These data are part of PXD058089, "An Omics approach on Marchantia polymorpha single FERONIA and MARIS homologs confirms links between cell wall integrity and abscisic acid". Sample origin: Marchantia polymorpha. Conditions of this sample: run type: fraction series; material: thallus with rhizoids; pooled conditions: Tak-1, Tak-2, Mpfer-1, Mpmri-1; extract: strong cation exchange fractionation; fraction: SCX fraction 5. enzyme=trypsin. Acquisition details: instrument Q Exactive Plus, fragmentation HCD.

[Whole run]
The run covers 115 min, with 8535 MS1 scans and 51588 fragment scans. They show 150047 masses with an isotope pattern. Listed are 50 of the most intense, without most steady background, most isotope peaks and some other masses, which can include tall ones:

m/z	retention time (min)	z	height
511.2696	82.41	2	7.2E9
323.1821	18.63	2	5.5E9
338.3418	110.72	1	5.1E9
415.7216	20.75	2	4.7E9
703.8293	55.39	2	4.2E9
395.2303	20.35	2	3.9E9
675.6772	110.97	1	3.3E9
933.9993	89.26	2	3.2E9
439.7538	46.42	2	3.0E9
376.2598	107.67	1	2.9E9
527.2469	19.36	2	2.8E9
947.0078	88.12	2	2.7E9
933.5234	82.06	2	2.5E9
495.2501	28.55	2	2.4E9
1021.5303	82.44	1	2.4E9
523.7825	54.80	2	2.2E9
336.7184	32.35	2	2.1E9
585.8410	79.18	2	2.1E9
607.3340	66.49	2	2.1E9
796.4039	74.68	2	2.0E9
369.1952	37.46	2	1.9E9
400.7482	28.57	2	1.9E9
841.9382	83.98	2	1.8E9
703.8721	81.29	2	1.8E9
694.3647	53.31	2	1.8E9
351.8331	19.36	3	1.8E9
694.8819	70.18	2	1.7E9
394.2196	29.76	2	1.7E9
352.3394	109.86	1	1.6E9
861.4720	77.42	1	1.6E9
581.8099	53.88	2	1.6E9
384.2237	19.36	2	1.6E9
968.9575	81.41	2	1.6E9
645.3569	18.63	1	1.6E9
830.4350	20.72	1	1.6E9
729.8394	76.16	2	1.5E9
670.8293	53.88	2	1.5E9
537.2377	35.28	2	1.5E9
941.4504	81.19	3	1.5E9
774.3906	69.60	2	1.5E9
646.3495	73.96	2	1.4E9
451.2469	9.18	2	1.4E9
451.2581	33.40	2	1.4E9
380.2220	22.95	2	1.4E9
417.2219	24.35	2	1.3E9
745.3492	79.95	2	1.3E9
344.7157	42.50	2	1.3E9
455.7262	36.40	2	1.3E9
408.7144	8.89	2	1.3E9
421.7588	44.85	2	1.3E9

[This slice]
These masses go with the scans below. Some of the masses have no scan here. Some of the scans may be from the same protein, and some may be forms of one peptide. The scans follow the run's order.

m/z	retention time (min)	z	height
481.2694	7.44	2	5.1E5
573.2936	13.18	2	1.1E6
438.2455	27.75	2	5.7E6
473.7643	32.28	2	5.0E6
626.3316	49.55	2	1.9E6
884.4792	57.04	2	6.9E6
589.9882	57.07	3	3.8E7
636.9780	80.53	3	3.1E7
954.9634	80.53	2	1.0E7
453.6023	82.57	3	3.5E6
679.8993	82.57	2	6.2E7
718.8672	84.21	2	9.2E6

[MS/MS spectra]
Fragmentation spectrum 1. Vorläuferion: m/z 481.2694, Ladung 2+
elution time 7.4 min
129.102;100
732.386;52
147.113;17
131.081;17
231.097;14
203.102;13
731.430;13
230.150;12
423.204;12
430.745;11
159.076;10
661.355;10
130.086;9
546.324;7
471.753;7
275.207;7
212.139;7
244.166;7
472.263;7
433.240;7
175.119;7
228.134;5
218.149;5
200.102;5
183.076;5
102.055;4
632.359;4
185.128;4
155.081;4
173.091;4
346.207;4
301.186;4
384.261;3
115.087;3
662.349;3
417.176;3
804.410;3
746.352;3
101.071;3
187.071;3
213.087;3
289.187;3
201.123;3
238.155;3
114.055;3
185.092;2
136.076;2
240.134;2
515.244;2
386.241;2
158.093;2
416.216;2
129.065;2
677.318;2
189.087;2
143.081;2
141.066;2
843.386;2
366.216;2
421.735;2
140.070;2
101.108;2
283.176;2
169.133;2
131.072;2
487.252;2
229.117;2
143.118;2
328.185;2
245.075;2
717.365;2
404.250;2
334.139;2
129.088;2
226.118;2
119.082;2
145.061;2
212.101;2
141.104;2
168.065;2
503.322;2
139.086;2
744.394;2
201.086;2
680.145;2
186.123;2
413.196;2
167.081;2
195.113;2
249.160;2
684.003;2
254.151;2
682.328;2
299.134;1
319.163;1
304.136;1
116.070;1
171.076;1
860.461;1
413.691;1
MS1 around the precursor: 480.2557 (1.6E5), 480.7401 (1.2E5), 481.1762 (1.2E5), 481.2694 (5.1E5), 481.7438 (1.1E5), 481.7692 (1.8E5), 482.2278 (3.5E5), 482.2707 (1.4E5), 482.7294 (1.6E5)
Leading candidate: TKADLSGAAK (high)
Peak labels:
147.113,y1+
218.149,y2+
289.187,y3+
346.207,y4+
433.240,y5+
546.324,y6+
661.355,y7+
732.386,y8+
430.745,y9++
230.150,b2+
301.186,b3+
416.216,b4+
744.394,b8+
129.102,y1-H2O+
130.086,y1-NH3+
201.123,y2-NH3+
421.735,y9-H2O++
212.139,b2-H2O+
283.176,b3-H2O+
472.263,parent-H2O++
200.102,int GAA
101.108,Imm-K

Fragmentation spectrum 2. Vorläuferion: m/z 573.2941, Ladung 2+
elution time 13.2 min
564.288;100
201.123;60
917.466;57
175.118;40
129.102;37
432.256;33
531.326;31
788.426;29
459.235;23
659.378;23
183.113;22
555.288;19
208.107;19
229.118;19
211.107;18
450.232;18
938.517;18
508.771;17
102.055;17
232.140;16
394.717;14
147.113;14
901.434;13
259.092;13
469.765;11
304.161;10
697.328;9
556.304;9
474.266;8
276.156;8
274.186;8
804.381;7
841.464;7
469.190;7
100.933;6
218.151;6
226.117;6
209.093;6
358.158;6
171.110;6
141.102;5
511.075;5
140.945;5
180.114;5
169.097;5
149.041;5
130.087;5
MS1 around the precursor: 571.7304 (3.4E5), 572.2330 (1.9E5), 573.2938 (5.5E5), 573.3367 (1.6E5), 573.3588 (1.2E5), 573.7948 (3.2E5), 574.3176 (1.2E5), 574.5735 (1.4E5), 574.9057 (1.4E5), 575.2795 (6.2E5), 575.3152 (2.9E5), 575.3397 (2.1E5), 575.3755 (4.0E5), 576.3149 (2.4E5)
Leading candidate: EVEEQVKER (high)
Peak labels:
175.118,y1+
304.161,y2+
432.256,y3+
531.326,y4+
659.378,y5+
788.426,y6+
394.717,y6++
917.466,y7+
459.235,y7++
508.771,y8++
229.118,b2+
358.158,b3+
450.232,y7-H2O++
211.107,b2-H2O+
469.190,b4-H2O+
102.055,a1+
201.123,a2+
564.288,parent-H2O++
259.092,int EE

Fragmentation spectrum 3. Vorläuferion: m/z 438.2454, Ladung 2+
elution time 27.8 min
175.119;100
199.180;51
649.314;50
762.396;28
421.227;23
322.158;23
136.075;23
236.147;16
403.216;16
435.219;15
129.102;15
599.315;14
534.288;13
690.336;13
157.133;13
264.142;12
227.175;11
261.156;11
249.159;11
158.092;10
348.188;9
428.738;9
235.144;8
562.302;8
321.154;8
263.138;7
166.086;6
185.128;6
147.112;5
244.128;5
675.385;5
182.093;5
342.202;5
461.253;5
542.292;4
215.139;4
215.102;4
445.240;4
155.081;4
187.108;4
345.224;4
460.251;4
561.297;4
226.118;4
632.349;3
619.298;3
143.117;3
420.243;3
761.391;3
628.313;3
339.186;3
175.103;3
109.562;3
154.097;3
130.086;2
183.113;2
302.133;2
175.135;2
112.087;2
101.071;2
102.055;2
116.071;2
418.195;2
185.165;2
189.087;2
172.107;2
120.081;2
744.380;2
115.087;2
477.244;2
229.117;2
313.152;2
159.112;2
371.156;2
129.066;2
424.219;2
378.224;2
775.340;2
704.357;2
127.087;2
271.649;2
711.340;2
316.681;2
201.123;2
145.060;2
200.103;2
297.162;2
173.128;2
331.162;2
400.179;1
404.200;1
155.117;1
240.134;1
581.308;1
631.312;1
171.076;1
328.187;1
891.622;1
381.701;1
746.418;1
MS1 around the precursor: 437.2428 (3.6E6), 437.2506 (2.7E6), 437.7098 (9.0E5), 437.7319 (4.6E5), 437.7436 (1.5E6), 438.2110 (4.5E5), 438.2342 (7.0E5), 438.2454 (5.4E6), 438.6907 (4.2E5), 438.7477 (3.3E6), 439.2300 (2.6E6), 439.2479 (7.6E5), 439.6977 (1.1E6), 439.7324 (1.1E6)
Leading candidate: ILDVSSNK (high)
Peak labels:
147.112,y1+
261.156,y2+
348.188,y3+
435.219,y4+
534.288,y5+
649.314,y6+
762.396,y7+
381.701,y7++
227.175,b2+
342.202,b3+
129.102,y1-H2O+
130.086,y1-NH3+
244.128,y2-NH3+
331.162,y3-NH3+
418.195,y4-NH3+
744.380,y7-H2O+
199.180,a2+
302.133,int DVS
328.187,int LDV

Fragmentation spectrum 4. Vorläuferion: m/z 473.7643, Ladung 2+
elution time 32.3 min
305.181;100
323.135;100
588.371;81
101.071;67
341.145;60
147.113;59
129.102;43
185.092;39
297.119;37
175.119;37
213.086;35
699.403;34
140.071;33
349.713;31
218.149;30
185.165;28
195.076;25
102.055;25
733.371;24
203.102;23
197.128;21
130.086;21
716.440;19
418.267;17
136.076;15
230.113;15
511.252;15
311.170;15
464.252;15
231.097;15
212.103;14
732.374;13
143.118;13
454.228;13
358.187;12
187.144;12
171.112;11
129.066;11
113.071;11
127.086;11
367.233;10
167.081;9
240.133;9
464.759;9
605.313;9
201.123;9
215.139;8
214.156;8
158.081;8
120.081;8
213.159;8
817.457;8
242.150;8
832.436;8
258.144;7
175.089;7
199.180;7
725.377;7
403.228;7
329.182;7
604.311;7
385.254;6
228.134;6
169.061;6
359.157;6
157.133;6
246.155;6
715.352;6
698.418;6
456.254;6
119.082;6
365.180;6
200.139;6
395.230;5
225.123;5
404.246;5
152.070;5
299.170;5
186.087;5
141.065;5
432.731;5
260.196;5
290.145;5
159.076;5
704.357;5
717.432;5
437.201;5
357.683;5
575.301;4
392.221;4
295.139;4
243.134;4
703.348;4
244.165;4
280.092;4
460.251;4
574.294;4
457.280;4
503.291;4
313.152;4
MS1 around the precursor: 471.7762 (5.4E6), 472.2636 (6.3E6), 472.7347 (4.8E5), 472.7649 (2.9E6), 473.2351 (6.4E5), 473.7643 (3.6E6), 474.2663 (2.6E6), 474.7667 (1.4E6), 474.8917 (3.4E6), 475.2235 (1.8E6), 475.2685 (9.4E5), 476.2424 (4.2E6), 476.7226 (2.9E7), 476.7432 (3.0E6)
Leading candidate: ETQLGISAK (high)
Peak labels:
147.113,y1+
218.149,y2+
305.181,y3+
418.267,y4+
588.371,y6+
231.097,b2+
359.157,b3+
129.102,y1-H2O+
130.086,y1-NH3+
200.139,y2-H2O+
201.123,y2-NH3+
457.280,y5-H2O+
698.418,y7-H2O+
699.403,y7-NH3+
349.713,y7-H2O++
213.086,b2-H2O+
341.145,b3-H2O+
454.228,b4-H2O+
511.252,b5-H2O+
102.055,a1+
203.102,a2+
464.759,parent-H2O++
240.133,int GIS-H2O
258.144,int GIS
299.170,int QLG
329.182,int GISA
101.071,Imm-Q

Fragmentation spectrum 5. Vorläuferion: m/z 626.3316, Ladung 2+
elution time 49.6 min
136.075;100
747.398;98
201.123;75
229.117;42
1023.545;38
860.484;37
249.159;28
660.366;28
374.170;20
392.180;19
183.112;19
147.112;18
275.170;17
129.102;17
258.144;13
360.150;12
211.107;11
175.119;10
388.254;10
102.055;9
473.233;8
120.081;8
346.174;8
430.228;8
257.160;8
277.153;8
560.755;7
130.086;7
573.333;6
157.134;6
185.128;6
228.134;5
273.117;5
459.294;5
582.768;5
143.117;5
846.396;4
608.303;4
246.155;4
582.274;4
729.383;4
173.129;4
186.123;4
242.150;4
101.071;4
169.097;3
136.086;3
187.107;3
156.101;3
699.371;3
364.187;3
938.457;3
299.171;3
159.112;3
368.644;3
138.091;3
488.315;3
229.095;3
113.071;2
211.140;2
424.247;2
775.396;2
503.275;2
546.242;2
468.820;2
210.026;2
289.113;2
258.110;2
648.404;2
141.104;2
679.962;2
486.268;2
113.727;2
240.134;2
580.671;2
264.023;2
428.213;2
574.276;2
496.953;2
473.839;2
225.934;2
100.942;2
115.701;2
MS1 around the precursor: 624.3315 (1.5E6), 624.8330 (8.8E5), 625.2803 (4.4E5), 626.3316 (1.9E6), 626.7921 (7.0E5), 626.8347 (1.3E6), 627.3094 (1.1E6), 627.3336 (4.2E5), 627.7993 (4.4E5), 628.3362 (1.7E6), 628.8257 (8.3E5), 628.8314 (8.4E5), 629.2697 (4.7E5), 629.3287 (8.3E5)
Leading candidate: EVYLSSNAIQK (high)
Peak labels:
147.112,y1+
275.170,y2+
388.254,y3+
459.294,y4+
573.333,y5+
660.366,y6+
747.398,y7+
860.484,y8+
1023.545,y9+
229.117,b2+
392.180,b3+
129.102,y1-H2O+
130.086,y1-NH3+
257.160,y2-H2O+
258.144,y2-NH3+
729.383,y7-H2O+
503.275,y9-H2O++
211.107,b2-H2O+
374.170,b3-H2O+
846.396,b8-H2O+
102.055,a1+
201.123,a2+
364.187,a3+
157.134,int AI-CO
185.128,int AI
242.150,int IQ
249.159,int YL-CO
273.117,int SNA
277.153,int YL
289.113,int SSN
299.171,int NAI
360.150,int SSNA
101.071,Imm-Q
136.075,Imm-Y

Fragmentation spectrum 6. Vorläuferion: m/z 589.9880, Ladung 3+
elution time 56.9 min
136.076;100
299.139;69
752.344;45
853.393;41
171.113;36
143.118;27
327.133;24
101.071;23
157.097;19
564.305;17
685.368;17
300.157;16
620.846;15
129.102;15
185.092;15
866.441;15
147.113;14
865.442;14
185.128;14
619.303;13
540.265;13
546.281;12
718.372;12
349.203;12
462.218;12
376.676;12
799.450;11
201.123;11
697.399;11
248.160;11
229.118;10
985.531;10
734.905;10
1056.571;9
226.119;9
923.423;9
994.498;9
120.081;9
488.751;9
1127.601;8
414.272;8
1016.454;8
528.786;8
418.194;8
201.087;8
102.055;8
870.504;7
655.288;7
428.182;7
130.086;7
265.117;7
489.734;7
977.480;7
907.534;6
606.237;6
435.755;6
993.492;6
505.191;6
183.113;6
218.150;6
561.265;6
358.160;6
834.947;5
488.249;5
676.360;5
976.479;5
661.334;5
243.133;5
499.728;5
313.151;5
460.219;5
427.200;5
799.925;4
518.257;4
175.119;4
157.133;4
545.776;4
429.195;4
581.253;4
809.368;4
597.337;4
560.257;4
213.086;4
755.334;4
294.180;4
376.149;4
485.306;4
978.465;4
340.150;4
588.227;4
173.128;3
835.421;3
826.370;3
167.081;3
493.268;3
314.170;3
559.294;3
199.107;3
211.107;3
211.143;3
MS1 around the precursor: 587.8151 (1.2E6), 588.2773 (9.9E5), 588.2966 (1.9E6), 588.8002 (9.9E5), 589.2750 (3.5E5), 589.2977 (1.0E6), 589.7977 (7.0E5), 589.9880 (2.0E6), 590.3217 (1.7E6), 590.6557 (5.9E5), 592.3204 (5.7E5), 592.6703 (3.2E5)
Leading candidate: VAEVELAADAGEKAPVAK (high)
Peak labels:
147.113,y1+
218.150,y2+
414.272,y4+
485.306,y5+
870.504,y9+
435.755,y9++
985.531,y10+
493.268,y10++
1056.571,y11+
528.786,y11++
1127.601,y12+
564.305,y12++
620.846,y13++
685.368,y14++
734.905,y15++
834.947,y17++
171.113,b2+
300.157,b3+
129.102,y1-H2O+
130.086,y1-NH3+
201.123,y2-NH3+
676.360,y14-H2O++
143.118,a2+
314.170,int ELA
340.150,int EVE-H2O
358.160,int EVE
429.195,int AEVE
102.055,Imm-E

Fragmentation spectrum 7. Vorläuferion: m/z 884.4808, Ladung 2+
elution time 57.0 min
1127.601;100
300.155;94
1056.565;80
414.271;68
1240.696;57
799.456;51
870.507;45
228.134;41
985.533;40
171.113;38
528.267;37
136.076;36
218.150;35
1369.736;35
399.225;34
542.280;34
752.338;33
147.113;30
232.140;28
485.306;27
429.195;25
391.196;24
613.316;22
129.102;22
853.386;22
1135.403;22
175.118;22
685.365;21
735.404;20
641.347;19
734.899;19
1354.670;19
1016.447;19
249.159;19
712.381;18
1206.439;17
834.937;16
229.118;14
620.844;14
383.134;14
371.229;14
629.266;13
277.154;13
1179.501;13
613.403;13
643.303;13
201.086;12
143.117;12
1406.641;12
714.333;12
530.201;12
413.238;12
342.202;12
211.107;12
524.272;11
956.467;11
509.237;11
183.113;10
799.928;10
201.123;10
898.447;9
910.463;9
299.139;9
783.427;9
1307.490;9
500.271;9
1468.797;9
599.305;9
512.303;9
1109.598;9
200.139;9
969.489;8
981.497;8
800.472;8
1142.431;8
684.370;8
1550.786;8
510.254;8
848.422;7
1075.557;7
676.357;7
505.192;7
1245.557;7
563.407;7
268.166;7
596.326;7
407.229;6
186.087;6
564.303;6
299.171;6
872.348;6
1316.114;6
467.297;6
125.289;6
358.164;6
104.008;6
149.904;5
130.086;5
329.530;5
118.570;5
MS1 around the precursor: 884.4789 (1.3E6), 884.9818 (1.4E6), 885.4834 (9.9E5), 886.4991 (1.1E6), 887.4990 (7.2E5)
The same neutral mass as scan 6, in a different charge state and at about the same time. Shared peaks include scan 6's y10+, y11+, y12+, y12++, y13++, y14++, y15++ and y17++.
Leading candidate: VAEVELAADAGEKAPVAK (high)
Peak labels:
147.113,y1+
218.150,y2+
414.271,y4+
485.306,y5+
613.403,y6+
799.456,y8+
870.507,y9+
985.533,y10+
1056.565,y11+
1127.601,y12+
564.303,y12++
1240.696,y13+
620.844,y13++
1369.736,y14+
685.365,y14++
1468.797,y15+
734.899,y15++
834.937,y17++
171.113,b2+
300.155,b3+
399.225,b4+
528.267,b5+
641.347,b6+
712.381,b7+
783.427,b8+
898.447,b9+
969.489,b10+
1354.670,b14+
1550.786,b16+
129.102,y1-H2O+
130.086,y1-NH3+
200.139,y2-H2O+
201.123,y2-NH3+
1109.598,y12-H2O+
676.357,y14-H2O++
510.254,b5-H2O+
143.117,a2+
371.229,a4+
500.271,a5+
201.086,int AE
211.107,int EV-H2O
229.118,int EV
268.166,int APV
342.202,int VEL
413.238,int VELA
429.195,int AEVE
735.404,y15++ M+1

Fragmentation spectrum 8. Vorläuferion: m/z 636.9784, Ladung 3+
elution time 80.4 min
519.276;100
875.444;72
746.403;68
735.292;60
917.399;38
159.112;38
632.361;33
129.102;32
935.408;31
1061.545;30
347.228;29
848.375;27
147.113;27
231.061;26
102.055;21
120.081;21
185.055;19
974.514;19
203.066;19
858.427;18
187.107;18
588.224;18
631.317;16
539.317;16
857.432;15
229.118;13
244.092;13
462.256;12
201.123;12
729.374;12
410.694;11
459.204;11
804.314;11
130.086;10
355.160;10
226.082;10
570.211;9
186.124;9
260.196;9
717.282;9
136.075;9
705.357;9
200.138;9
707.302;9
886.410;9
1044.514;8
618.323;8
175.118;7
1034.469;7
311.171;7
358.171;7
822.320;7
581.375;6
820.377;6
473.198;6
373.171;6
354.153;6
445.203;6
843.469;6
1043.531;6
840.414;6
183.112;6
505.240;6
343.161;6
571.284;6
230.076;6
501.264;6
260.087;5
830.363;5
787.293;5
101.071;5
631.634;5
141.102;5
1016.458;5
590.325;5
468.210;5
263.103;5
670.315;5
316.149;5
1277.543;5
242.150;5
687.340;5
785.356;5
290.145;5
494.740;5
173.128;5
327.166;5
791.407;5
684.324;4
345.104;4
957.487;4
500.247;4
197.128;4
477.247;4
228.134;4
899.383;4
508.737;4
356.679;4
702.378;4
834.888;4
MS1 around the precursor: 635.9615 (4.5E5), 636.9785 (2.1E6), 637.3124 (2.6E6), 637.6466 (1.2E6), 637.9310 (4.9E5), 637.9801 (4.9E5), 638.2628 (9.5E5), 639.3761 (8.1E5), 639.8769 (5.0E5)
Leading candidate: DDGGKDFISVENIGDSIK (high)
Peak labels:
147.113,y1+
260.196,y2+
347.228,y3+
462.256,y4+
519.276,y5+
632.361,y6+
746.403,y7+
875.444,y8+
974.514,y9+
1061.545,y10+
231.061,b2+
345.104,b4+
473.198,b5+
588.224,b6+
735.292,b7+
848.375,b8+
935.408,b9+
468.210,b9++
1034.469,b10+
129.102,y1-H2O+
130.086,y1-NH3+
501.264,y5-H2O+
729.374,y7-NH3+
857.432,y8-H2O+
957.487,y9-NH3+
1043.531,y10-H2O+
1044.514,y10-NH3+
570.211,b6-H2O+
717.282,b7-H2O+
830.363,b8-H2O+
917.399,b9-H2O+
459.204,b9-H2O++
1016.458,b10-H2O+
508.737,b10-H2O++
203.066,a2+
260.087,a3+
445.203,a5+
707.302,a7+
820.377,a8+
159.112,int SV-CO
173.128,int IS-CO
183.112,int IS-H2O
186.124,int GK
187.107,int SV
200.138,int NI-CO
201.123,int IS
226.082,int EN-H2O
228.134,int NI
229.118,int VE
230.076,int DGG
244.092,int EN
263.103,int DF
316.149,int SVE
343.161,int VEN
358.171,int DGGK
373.171,int IGDS
102.055,Imm-E
120.081,Imm-F

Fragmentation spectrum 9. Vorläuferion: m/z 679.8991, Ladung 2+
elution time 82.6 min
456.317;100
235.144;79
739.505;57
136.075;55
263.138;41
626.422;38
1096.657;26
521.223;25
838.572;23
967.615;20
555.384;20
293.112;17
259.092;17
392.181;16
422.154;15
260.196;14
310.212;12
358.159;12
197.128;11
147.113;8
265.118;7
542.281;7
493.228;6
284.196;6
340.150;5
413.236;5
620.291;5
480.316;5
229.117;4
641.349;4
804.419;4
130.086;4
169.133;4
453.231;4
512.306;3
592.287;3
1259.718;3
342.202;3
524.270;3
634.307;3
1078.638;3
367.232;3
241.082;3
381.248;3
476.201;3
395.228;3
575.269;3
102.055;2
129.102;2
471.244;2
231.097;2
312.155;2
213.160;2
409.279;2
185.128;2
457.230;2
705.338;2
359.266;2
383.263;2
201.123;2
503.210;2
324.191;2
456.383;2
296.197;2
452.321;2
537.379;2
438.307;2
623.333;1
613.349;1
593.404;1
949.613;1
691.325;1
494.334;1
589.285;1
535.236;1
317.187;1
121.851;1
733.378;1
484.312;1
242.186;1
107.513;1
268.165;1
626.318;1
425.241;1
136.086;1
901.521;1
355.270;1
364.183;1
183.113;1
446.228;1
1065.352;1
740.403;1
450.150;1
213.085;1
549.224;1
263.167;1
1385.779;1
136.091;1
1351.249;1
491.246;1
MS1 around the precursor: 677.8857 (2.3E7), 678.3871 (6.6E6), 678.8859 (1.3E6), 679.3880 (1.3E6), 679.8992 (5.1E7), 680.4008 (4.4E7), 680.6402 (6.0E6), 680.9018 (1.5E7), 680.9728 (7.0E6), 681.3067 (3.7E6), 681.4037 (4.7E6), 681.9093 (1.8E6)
Leading candidate: VYEEVLAVPVIK (high)
Peak labels:
147.113,y1+
260.196,y2+
359.266,y3+
456.317,y4+
555.384,y5+
626.422,y6+
739.505,y7+
838.572,y8+
967.615,y9+
484.312,y9++
1096.657,y10+
1259.718,y11+
263.138,b2+
392.181,b3+
521.223,b4+
620.291,b5+
733.378,b6+
804.419,b7+
129.102,y1-H2O+
130.086,y1-NH3+
242.186,y2-H2O+
438.307,y4-H2O+
949.613,y9-H2O+
1078.638,y10-H2O+
503.210,b4-H2O+
235.144,a2+
364.183,a3+
493.228,a4+
169.133,int VP-CO
185.128,int LA
197.128,int VP
201.123,int EV-CO
213.160,int VL
229.117,int EV
231.097,int EE-CO
241.082,int EE-H2O
259.092,int EE
265.118,int YE-CO
268.165,int AVP
284.196,int VLA
293.112,int YE
296.197,int VPV
310.212,int PVI
324.191,int EVL-H2O
340.150,int EEV-H2O
342.202,int EVL
358.159,int EEV
367.232,int AVPV
381.248,int LAVP
383.263,int VLAV
409.279,int VPVI
413.236,int EVLA
422.154,int YEE
471.244,int EEVL
102.055,Imm-E
136.075,Imm-Y

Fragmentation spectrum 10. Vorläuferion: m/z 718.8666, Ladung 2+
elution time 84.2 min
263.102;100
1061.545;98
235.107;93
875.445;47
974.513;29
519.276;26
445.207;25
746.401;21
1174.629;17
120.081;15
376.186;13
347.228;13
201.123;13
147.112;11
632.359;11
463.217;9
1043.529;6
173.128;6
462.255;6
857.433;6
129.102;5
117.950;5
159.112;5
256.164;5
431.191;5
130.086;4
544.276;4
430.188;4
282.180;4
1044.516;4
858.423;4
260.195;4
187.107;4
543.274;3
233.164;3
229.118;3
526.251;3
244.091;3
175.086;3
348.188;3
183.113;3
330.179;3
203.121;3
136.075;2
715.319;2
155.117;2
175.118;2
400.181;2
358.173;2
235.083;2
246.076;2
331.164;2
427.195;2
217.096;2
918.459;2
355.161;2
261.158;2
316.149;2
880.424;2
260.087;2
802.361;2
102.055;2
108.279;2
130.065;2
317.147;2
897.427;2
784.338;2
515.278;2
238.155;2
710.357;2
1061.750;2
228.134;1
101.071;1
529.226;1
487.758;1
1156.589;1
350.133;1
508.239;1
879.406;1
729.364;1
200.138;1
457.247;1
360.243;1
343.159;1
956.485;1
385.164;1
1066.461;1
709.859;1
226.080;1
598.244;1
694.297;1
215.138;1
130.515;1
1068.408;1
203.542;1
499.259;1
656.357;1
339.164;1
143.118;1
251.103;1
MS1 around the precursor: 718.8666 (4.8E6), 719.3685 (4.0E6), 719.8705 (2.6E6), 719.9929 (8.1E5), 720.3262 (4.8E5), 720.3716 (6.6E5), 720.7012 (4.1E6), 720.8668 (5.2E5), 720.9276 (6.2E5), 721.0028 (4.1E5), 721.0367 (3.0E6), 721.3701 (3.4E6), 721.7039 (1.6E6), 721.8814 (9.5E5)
Relative to scan 8, this peptide measures about 472.19 Da lighter. Shared peaks include that scan's y3+, y4+, y5+, y6+, y7+, y8+, y9+ and y10+. Moved by the same mass: that scan's b7+ to 263.102 (b2+ here), b8+ to 376.186 (b3+ here), b9+ to 463.217 (b4+ here).
Leading candidate: DFISVENIGDSIK (high)
Peak labels:
147.112,y1+
260.195,y2+
347.228,y3+
462.255,y4+
519.276,y5+
632.359,y6+
746.401,y7+
875.445,y8+
974.513,y9+
487.758,y9++
1061.545,y10+
1174.629,y11+
263.102,b2+
376.186,b3+
463.217,b4+
918.459,b8+
129.102,y1-H2O+
130.086,y1-NH3+
857.433,y8-H2O+
858.423,y8-NH3+
1043.529,y10-H2O+
1044.516,y10-NH3+
358.173,b3-H2O+
445.207,b4-H2O+
544.276,b5-H2O+
235.107,a2+
348.188,a3+
709.859,parent-H2O++
710.357,parent-NH3++
159.112,int SV-CO
173.128,int IS-CO
183.113,int IS-H2O
187.107,int SV
200.138,int NI-CO
201.123,int IS
226.080,int EN-H2O
228.134,int NI
229.118,int VE
233.164,int FI-CO
244.091,int EN
260.087,int GDS
261.158,int FI
316.149,int SVE
343.159,int VEN
400.181,int NIGD
102.055,Imm-E
120.081,Imm-F

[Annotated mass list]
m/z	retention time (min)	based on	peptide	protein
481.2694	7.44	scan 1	TKADLSGAAK	proline--tRNA ligase (A0A176VDQ2)
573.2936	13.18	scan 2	EVEEQVKER	proline--tRNA ligase (A0A176VDQ2)
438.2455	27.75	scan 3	ILDVSSNK	Protein phosphatase 1 regulatory subunit 7 (A0A176VYD3)
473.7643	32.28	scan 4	ETQLGISAK	proline--tRNA ligase (A0A176VDQ2)
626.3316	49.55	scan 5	EVYLSSNAIQK	Protein phosphatase 1 regulatory subunit 7 (A0A176VYD3)
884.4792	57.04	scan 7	VAEVELAADAGEKAPVAK	proline--tRNA ligase (A0A176VDQ2)
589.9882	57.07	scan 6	VAEVELAADAGEKAPVAK	proline--tRNA ligase (A0A176VDQ2)
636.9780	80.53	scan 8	DDGGKDFISVENIGDSIK	proline--tRNA ligase (A0A176VDQ2)
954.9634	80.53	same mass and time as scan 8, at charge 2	DDGGKDFISVENIGDSIK	proline--tRNA ligase (A0A176VDQ2)
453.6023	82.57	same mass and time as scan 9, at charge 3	VYEEVLAVPVIK	proline--tRNA ligase (A0A176VDQ2)
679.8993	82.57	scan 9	VYEEVLAVPVIK	proline--tRNA ligase (A0A176VDQ2)
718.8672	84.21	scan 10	DFISVENIGDSIK	proline--tRNA ligase (A0A176VDQ2)

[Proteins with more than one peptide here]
- Scans 1, 2, 4, 6, 7, 8, 9 and 10: 7 peptides of proline--tRNA ligase (AXG93_4448s1320, A0A176VDQ2). These scans cover residues 8-25, 53-61, 238-249, 421-438 and 488-506 of its 540 residues.
- Scans 3 and 5: 2 peptides of Protein phosphatase 1 regulatory subunit 7 (AXG93_2145s1130, A0A176VYD3). These scans cover residues 320-330 and 429-436 of its 513 residues.